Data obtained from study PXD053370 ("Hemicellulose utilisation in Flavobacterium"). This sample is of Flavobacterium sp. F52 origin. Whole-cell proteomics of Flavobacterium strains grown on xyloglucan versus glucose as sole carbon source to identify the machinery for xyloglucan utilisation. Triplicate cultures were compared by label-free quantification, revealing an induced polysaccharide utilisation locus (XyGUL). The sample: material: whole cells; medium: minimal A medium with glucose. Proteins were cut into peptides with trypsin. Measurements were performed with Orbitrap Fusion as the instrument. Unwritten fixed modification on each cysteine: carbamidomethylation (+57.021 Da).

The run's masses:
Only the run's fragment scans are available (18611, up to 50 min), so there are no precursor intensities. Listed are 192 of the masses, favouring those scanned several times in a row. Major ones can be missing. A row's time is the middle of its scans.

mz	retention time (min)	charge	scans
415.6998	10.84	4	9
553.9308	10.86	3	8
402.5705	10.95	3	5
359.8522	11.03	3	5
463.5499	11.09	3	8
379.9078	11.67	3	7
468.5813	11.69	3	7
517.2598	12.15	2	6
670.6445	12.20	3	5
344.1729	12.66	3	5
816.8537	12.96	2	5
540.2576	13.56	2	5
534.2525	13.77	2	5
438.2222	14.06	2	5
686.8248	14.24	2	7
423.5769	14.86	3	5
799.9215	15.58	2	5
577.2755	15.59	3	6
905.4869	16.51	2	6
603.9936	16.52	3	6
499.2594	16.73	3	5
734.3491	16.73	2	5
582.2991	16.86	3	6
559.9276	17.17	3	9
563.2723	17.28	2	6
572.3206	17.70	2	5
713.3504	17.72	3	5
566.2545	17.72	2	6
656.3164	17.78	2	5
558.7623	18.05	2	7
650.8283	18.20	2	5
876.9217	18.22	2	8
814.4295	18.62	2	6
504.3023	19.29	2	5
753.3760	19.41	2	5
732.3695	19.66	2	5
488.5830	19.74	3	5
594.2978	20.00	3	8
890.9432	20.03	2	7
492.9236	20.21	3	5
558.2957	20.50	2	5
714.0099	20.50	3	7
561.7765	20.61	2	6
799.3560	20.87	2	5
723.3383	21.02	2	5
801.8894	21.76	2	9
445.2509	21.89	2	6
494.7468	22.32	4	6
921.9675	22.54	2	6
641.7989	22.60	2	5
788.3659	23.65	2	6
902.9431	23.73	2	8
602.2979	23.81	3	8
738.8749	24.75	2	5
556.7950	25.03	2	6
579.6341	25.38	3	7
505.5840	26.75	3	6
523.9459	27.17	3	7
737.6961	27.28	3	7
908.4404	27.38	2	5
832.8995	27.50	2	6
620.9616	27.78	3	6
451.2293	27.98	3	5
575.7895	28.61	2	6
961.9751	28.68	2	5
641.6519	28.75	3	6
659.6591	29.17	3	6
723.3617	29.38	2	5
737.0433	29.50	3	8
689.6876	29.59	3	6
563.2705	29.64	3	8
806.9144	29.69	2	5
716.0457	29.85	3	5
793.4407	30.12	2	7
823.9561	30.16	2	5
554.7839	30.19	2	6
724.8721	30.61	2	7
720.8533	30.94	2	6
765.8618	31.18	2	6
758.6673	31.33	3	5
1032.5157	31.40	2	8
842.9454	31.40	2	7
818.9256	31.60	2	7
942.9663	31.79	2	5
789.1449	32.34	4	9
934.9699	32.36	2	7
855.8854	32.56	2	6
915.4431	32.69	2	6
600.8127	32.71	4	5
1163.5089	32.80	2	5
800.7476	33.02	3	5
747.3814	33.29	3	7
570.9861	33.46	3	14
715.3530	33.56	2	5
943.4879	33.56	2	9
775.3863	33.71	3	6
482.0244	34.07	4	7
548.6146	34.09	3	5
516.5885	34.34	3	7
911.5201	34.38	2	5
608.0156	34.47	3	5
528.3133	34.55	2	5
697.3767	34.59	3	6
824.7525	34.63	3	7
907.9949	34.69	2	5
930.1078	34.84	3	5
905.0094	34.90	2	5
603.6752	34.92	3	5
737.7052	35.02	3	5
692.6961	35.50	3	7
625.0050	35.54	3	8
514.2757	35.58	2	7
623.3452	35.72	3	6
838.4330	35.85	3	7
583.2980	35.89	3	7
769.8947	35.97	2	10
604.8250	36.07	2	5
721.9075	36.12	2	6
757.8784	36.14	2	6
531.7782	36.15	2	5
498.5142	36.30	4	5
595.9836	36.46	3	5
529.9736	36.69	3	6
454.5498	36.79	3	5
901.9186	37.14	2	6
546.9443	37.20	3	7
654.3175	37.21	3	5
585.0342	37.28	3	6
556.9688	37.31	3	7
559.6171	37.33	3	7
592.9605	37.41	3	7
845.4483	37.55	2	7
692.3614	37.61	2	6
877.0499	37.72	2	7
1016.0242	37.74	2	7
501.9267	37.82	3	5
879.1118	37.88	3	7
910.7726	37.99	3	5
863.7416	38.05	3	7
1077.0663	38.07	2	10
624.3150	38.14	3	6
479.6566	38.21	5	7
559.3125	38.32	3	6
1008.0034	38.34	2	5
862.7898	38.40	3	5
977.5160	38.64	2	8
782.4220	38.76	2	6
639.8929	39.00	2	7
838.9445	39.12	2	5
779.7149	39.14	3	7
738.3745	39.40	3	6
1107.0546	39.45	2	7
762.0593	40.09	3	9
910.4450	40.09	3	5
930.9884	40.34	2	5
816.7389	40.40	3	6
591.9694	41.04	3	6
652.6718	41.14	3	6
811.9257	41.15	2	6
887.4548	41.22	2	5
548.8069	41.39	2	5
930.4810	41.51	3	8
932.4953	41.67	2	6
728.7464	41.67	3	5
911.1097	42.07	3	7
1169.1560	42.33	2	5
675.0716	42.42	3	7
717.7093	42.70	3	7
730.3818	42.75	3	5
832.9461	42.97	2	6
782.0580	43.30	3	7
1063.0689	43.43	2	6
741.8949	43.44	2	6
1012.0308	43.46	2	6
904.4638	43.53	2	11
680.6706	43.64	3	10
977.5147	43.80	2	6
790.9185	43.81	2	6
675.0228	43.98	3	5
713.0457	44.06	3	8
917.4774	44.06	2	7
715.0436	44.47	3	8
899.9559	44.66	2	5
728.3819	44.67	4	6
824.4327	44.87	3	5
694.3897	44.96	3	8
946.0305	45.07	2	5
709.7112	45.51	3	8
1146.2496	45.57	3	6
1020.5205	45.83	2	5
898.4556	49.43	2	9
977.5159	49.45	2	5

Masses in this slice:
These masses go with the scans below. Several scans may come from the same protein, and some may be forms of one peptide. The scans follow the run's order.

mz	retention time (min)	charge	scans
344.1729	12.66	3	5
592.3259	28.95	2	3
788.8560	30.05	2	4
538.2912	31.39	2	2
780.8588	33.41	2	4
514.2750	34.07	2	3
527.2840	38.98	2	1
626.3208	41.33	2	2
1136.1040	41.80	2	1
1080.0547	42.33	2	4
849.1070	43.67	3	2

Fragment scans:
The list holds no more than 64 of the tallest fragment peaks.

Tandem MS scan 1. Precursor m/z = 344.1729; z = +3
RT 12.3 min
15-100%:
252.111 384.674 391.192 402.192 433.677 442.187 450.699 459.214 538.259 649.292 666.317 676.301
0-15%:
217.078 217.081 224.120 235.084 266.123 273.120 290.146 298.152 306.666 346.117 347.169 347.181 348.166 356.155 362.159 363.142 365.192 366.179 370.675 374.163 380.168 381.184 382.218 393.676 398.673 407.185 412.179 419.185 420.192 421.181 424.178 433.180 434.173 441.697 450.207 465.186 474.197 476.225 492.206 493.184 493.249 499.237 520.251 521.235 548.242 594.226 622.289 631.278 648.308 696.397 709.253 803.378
Sequences that fit: {"LNHQFTDR": "very strong, 99%"}
Fragment assignments:
290.146: y2
391.192: y3
538.259: y4
666.317: y5
803.378: y6
402.192: y6^2
459.214: y7^2
365.192: b3
493.249: b4
273.120: y2-17
374.163: y3-17
520.251: y4-18
521.235: y4-17
648.308: y5-18
649.292: y5-17
393.676: y6-17^2
450.207: y7-18^2
450.699: y7-17^2
347.181: b3-18
348.166: b3-17
476.225: b4-17
217.081: int(TD)
252.111: int(NH)
266.123: int(HQ)
380.168: int(NHQ)
492.206: int(QFTD)

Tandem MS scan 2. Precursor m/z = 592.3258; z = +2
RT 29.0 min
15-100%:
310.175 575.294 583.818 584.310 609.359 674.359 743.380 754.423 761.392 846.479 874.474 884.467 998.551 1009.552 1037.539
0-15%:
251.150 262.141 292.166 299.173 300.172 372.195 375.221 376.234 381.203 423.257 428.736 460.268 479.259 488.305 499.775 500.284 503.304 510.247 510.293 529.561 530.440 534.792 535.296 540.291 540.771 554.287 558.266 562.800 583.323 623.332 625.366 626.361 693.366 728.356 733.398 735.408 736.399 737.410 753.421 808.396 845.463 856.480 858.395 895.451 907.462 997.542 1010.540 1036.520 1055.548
Sequences that fit: {"RVGFDVSLYK": "very strong, 99%"}
Fragment assignments:
310.175: y2
423.257: y3
510.293: y4
609.359: y5
460.268: b4
575.294: b5
674.359: b6
761.392: b7
381.203: b7^2
874.474: b8
1037.539: b9
292.166: y2-18
558.266: b5-17
743.380: b7-18
372.195: b7-18^2
428.736: b8-18^2
733.398: a7
846.479: a8
583.323: p-18^2
583.818: p-17^2

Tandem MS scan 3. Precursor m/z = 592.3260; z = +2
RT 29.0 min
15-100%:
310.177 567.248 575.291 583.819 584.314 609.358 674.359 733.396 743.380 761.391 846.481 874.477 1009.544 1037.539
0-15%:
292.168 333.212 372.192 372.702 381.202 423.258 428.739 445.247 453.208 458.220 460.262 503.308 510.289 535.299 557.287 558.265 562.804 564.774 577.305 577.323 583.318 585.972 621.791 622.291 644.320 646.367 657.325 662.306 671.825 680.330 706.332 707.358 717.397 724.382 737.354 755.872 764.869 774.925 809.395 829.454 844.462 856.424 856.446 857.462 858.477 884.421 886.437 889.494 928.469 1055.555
The same precursor as scan 2 and at about the same time. Shared peaks include scan 2's b7, b7^2, b8, b9, y2, y3, y4 and y5.
Sequences that fit: {"RVGFDVSLYK": "very strong, 99%"}
Fragment assignments:
310.177: y2
423.258: y3
510.289: y4
609.358: y5
724.382: y6
928.469: y8
460.262: b4
575.291: b5
674.359: b6
761.391: b7
381.202: b7^2
874.477: b8
1037.539: b9
707.358: y6-17
1009.544: y9-18
557.287: b5-18
558.265: b5-17
657.325: b6-17
743.380: b7-18
372.192: b7-18^2
428.739: b8-18^2
646.367: a6
733.396: a7
846.481: a8
583.318: p-18^2
583.819: p-17^2

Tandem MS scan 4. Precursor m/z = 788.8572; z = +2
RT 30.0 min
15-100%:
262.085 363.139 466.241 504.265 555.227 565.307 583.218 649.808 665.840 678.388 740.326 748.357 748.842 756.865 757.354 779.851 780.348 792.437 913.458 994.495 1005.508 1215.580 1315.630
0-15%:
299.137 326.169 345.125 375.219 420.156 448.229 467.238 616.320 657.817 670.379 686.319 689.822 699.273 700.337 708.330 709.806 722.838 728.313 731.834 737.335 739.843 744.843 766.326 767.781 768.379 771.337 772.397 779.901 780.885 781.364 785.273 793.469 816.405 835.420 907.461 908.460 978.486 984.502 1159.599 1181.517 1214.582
Sequences that fit: {"NM(+15.99)TGYSDNLVSGFR": "very strong, 99%"}
Fragment assignments:
466.241: y4
565.307: y5
678.388: y6
792.437: y7
907.461: y8
994.495: y9
1214.582: y11
1315.630: y12
731.834: y13^2
262.085: b2
420.156: b4
583.218: b5
785.273: b7
448.229: y4-18
649.808: y12-17^2
722.838: y13-18^2
299.137: b3-64
345.125: b3-18
779.851: p-18^2
780.348: p-17^2
908.460: y8 isotope

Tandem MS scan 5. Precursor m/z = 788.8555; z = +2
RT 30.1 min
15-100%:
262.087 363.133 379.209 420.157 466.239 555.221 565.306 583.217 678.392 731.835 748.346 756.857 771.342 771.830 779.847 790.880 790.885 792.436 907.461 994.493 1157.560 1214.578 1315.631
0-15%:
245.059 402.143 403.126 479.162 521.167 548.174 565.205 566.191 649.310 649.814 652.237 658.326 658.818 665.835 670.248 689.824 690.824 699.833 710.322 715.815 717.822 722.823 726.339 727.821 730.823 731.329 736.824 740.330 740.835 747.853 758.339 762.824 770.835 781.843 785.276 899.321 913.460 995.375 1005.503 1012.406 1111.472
Same precursor as scan 4 and at about the same time. Shared peaks include scan 4's y5, y6, y7, y8, y9, y11, y12 and y13^2.
Sequences that fit: {"NM(+15.99)TGYSDNLVSGFR": "very strong, 99%"}
Fragment assignments:
379.209: y3
466.239: y4
565.306: y5
678.392: y6
792.436: y7
907.461: y8
994.493: y9
1157.560: y10
1214.578: y11
1315.631: y12
731.835: y13^2
262.087: b2
363.133: b3
420.157: b4
583.217: b5
670.248: b6
785.276: b7
899.321: b8
1012.406: b9
1111.472: b10
649.310: y12-18^2
699.833: y13-64^2
722.823: y13-18^2
245.059: b2-17
402.143: b4-18
403.126: b4-17
565.205: b5-18
566.191: b5-17
652.237: b6-18
995.375: b9-17
555.221: a5
756.857: p-64^2
779.847: p-18^2
649.814: y12-18^2 isotope

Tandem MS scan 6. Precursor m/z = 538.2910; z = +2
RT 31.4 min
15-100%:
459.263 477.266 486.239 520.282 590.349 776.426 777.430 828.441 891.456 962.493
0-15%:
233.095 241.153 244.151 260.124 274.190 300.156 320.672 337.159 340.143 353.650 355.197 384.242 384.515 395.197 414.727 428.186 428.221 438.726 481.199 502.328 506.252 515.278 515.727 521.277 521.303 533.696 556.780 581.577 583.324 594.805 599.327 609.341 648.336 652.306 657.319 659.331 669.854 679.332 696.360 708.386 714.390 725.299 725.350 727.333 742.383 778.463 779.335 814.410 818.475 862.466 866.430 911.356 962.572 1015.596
Sequences that fit: {"IADWLSATAK": "very strong, 99%"}
Fragment assignments:
477.266: y5
590.349: y6
776.426: y7
891.456: y8
962.493: y9
300.156: b3
486.239: b4
260.124: int(SAT)

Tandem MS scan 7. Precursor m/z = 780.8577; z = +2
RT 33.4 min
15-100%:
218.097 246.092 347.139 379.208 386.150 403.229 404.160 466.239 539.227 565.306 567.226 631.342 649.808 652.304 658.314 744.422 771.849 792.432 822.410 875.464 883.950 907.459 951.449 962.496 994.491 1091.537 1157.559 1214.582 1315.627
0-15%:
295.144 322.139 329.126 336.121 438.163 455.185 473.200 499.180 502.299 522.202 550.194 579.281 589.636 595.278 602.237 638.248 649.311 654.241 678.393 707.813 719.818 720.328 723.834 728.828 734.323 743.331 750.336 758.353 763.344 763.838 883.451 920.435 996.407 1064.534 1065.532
Against scan 5, the neutral mass is about 16.00 Da lighter. The peaks in common include that scan's y5, y6, y7, y8, y9, y10, y11 and y12. Moved by the same mass: that scan's b2 to 246.092, b3 to 347.139, b4 to 404.160, b5 to 567.226, b9 to 996.407.
Sequences that fit: {"NMTGYSDNLVSGFR": "very strong, 99%"}
Fragment assignments:
379.208: y3
466.239: y4
565.306: y5
678.393: y6
792.432: y7
907.459: y8
994.491: y9
1157.559: y10
579.281: y10^2
1214.582: y11
1315.627: y12
658.314: y12^2
723.834: y13^2
246.092: b2
347.139: b3
404.160: b4
567.226: b5
996.407: b9
649.311: y12-18^2
649.808: y12-17^2
329.126: b3-18
386.150: b4-18
550.194: b5-17
218.097: a2
539.227: a5
771.849: p-18^2
322.139: int(TGY)

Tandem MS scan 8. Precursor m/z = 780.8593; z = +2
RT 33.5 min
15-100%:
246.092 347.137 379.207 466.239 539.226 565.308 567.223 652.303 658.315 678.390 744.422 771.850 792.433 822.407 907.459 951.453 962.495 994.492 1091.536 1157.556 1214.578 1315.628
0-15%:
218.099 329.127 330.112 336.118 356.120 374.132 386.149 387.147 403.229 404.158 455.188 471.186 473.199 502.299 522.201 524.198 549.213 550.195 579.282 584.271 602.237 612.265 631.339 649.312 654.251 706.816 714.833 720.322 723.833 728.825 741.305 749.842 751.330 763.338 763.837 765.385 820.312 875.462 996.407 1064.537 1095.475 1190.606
The same precursor as scan 7 and at about the same time. Shared peaks include scan 7's y8, y9, y10, y10^2, y11, y12, y12^2 and y13^2.
Sequences that fit: {"NMTGYSDNLVSGFR": "very strong, 99%"}
Fragment assignments:
379.207: y3
466.239: y4
565.308: y5
678.390: y6
792.433: y7
907.459: y8
994.492: y9
1157.556: y10
579.282: y10^2
1214.578: y11
1315.628: y12
658.315: y12^2
723.833: y13^2
246.092: b2
347.137: b3
404.158: b4
567.223: b5
654.251: b6
996.407: b9
1095.475: b10
649.312: y12-18^2
714.833: y13-18^2
329.127: b3-18
330.112: b3-17
386.149: b4-18
549.213: b5-18
550.195: b5-17
539.226: a5
771.850: p-18^2

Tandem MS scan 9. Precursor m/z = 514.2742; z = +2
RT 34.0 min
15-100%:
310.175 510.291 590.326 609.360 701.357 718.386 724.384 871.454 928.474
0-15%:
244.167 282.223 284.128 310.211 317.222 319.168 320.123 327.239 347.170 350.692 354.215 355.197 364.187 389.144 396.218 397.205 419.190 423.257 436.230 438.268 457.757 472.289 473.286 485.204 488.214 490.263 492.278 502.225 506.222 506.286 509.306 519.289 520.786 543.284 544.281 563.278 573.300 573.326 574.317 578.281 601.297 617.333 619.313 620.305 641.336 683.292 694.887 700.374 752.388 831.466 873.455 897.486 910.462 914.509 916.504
Against scan 2, the neutral mass is about 156.10 Da lighter. The peaks in common include scan 2's y2, y3, y4 and y5. Moved by the same mass: that scan's b5 to 419.190 (b4 here).
Sequences that fit: {"VGFDVSLYK": "very strong, 99%"}
Fragment assignments:
310.175: y2
423.257: y3
510.291: y4
609.360: y5
724.384: y6
871.454: y7
436.230: y7^2
928.474: y8
419.190: b4
492.278: y4-18
910.462: y8-18
320.123: int(GFD)
364.187: int(SLY)

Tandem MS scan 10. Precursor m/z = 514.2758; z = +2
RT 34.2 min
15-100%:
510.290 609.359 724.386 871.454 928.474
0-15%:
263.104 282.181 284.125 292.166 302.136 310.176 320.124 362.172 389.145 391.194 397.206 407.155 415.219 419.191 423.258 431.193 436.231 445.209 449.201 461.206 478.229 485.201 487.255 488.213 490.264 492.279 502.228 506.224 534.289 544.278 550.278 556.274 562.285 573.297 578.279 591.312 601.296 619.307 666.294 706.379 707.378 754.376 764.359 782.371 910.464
The same precursor as scan 9 and at about the same time. Shared peaks include scan 9's y2, y3, y4, y5, y6, y7, y7^2 and y8.
Sequences that fit: {"VGFDVSLYK": "very strong, 99%"}
Fragment assignments:
310.176: y2
423.258: y3
510.290: y4
609.359: y5
724.386: y6
871.454: y7
436.231: y7^2
928.474: y8
419.191: b4
292.166: y2-18
492.279: y4-18
706.379: y6-18
910.464: y8-18
391.194: a4
263.104: int(FD)
284.125: int(DVS-18)
302.136: int(DVS)
320.124: int(GFD)
362.172: int(FDV)
415.219: int(DVSL)
449.201: int(FDVS)

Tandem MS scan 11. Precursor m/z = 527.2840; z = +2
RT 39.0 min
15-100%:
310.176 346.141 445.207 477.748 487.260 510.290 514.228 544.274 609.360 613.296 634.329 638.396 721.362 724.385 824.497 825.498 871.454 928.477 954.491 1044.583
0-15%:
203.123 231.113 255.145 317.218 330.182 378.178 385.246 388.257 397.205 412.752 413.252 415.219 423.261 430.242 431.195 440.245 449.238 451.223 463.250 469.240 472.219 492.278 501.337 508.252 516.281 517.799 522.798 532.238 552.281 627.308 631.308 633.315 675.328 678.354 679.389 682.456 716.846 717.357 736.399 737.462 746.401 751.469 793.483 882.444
Against scan 10, this peptide measures about 26.02 Da heavier. The peaks in common include scan 10's y2, y3, y4, y5, y6, y7 and y8. Shifted by that mass: that scan's b4 to 445.207.
Sequences that fit: {"(+26.02)-VGFDVSLYK": "strong, 85%"}
Fragment assignments:
310.176: y2
423.261: y3
510.290: y4
609.360: y5
724.385: y6
871.454: y7
928.477: y8
330.182: b3
445.207: b4
544.274: b5
631.308: b6
492.278: y4-18
613.296: b6-18
516.281: a5
415.219: int(DVSL)

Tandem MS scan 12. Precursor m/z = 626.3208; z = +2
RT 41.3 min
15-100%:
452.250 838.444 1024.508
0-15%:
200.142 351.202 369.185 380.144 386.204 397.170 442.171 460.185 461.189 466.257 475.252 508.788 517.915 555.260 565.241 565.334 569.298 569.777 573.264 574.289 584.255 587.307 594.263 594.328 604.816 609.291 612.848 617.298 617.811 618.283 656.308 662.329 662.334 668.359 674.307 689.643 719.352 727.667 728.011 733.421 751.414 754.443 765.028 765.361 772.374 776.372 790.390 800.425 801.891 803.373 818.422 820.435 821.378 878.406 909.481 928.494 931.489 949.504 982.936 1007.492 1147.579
Sequences that fit: {"NIDASWLTFGK": "very strong, 99%"}
Fragment assignments:
351.202: y3
452.250: y4
565.334: y5
751.414: y6
838.444: y7
909.481: y8
1024.508: y9
569.298: y10^2
820.435: y7-18
397.170: b4-17
200.142: a2
617.811: p-17^2
460.185: int(DASW)

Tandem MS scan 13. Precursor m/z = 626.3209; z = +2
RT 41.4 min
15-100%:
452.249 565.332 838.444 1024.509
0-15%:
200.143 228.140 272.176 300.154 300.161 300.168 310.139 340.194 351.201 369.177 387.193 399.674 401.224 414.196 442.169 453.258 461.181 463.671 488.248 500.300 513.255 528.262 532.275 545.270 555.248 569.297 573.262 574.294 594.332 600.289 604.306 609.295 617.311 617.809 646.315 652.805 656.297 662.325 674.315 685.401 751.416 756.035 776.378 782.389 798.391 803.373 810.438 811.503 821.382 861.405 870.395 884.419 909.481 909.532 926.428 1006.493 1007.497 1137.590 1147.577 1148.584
Same precursor as scan 12 and at about the same time. Recurring here: that scan's y3, y4, y5, y6, y7, y8, y9 and y10^2.
Sequences that fit: {"NIDASWLTFGK": "very strong, 99%"}
Fragment assignments:
351.201: y3
452.249: y4
565.332: y5
751.416: y6
838.444: y7
909.481: y8
1024.509: y9
1137.590: y10
569.297: y10^2
414.196: b4
1006.493: y9-18
884.419: b8-17
617.311: p-18^2
617.809: p-17^2
272.176: int(WL-28)
300.154: int(IDA)
300.168: int(WL)
488.248: int(SWLT)
1007.497: y9-18 isotope

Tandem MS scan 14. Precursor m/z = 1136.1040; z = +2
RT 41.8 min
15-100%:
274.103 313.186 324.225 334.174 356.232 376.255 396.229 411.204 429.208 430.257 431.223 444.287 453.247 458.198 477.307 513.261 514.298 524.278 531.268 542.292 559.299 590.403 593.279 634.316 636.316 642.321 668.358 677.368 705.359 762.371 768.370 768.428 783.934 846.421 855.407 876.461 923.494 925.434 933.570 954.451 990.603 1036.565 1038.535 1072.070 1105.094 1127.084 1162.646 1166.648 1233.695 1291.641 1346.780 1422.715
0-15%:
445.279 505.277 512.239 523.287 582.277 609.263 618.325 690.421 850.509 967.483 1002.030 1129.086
Sequences that fit: {"GAAASALYGYLAGN(+0.98)GVLMITTKK": "very strong, 98%"}
Fragment assignments:
376.255: y3
477.307: y4
933.570: y8
990.603: y9
1162.646: y11
1233.695: y12
1346.780: y13
783.934: y15^2
1036.565: y20^2
1072.070: y21^2
429.208: b6
542.292: b7
705.359: b8
762.371: b9
925.434: b10
1038.535: b11
411.204: b6-18
524.278: b7-18
514.298: a7
1127.084: p-18^2
334.174: int(LYG)

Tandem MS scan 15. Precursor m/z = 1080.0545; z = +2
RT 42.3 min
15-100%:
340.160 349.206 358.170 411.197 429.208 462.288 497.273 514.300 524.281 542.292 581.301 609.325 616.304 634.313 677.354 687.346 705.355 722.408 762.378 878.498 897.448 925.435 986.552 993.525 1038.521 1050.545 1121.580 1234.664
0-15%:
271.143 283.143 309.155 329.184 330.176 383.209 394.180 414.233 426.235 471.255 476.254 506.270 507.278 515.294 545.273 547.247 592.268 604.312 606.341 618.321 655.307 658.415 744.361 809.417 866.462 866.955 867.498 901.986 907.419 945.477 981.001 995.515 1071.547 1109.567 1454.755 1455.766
Compared with scan 14, this peptide measures about 112.10 Da lighter. Recurring here: scan 14's b6, b7, b8, b9, b10 and b11. Moved by the same mass: scan 14's y9 to 878.498 (y8 here), y11 to 1050.545 (y10 here), y12 to 1121.580 (y11 here), y13 to 1234.664 (y12 here).
Sequences that fit: {"GAAASALYGYLAGN(+0.98)GVLM(+15.99)ITTK": "very strong, 99%"}
Fragment assignments:
349.206: y3
462.288: y4
609.325: y5
722.408: y6
878.498: y8
993.525: y9
1050.545: y10
1121.580: y11
1234.664: y12
1454.755: y14
809.417: y15^2
271.143: b4
358.170: b5
429.208: b6
542.292: b7
705.355: b8
762.378: b9
925.435: b10
1038.521: b11
1109.567: b12
658.415: y6-64
986.552: y10-64
340.160: b5-18
411.197: b6-18
524.281: b7-18
687.346: b8-18
744.361: b9-18
907.419: b10-18
330.176: a5
514.300: a7
897.448: a10
1071.547: p-17^2
1455.766: y14 isotope

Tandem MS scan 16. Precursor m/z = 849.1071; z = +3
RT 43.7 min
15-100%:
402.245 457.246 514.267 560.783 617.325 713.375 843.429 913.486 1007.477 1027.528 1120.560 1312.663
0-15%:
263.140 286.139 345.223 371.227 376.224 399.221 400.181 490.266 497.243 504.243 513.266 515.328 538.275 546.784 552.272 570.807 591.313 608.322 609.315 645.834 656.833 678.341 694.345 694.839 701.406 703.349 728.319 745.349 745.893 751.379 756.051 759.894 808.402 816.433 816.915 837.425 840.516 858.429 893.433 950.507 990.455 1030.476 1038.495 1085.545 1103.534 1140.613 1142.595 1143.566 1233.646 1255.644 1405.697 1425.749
Sequences that fit: {"YVINTSTNNIIGN(+0.98)INPDWIGGIR": "very strong, 99%"}
Fragment assignments:
345.223: y3
402.245: y4
515.328: y5
701.406: y6
816.433: y7
913.486: y8
457.246: y8^2
1027.528: y9
514.267: y9^2
1140.613: y10
570.807: y10^2
1255.644: y11
1312.663: y12
656.833: y12^2
1425.749: y13
713.375: y13^2
1085.545: y20^2
263.140: b2
376.224: b3
490.266: b4
591.313: b5
678.341: b6
893.433: b8
1007.477: b9
1120.560: b10
1233.646: b11
1405.697: b13
990.455: b9-17
1103.534: b10-17
843.429: p-17^3
286.139: int(IGN(+0.98))
399.221: int(IIGN(+0.98))
400.181: int(GN(+0.98)IN)

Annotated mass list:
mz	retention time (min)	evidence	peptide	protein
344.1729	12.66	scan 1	LNHQFTDR	TonB-linked outer membrane protein, SusC/RagA family (A0ABY0M307)
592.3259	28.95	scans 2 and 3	RVGFDVSLYK	TonB-linked outer membrane protein, SusC/RagA family (A0ABY0M307)
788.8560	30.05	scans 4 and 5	NM(+15.99)TGYSDNLVSGFR	TonB-linked outer membrane protein, SusC/RagA family (A0ABY0M307)
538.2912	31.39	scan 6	IADWLSATAK	TonB-linked outer membrane protein, SusC/RagA family (A0ABY0M307)
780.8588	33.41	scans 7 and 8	NMTGYSDNLVSGFR	TonB-linked outer membrane protein, SusC/RagA family (A0ABY0M307)
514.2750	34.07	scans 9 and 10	VGFDVSLYK	TonB-linked outer membrane protein, SusC/RagA family (A0ABY0M307)
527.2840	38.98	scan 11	(+26.02)-VGFDVSLYK	TonB-linked outer membrane protein, SusC/RagA family (A0ABY0M307)
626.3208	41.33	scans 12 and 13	NIDASWLTFGK	TonB-linked outer membrane protein, SusC/RagA family (A0ABY0M307)
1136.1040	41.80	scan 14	GAAASALYGYLAGN(+0.98)GVLMITTKK	TonB-linked outer membrane protein, SusC/RagA family (A0ABY0M307)
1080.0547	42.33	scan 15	GAAASALYGYLAGN(+0.98)GVLM(+15.99)ITTK	TonB-linked outer membrane protein, SusC/RagA family (A0ABY0M307)
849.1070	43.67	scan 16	YVINTSTNNIIGN(+0.98)INPDWIGGIR	TonB-linked outer membrane protein, SusC/RagA family (A0ABY0M307)

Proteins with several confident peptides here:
- Scans 1, 2, 3, 4, 5, 6, 7, 8, 9, 10, 11, 12, 13, 14, 15 and 16: 9 peptides of TonB-linked outer membrane protein, SusC/RagA family (SAMN02927916_3564, A0ABY0M307, Flavobacterium anhuiense). These scans cover residues 230-252, 406-413, 431-444, 512-521, 684-694, 758-767 and 883-905 of its 1084 residues.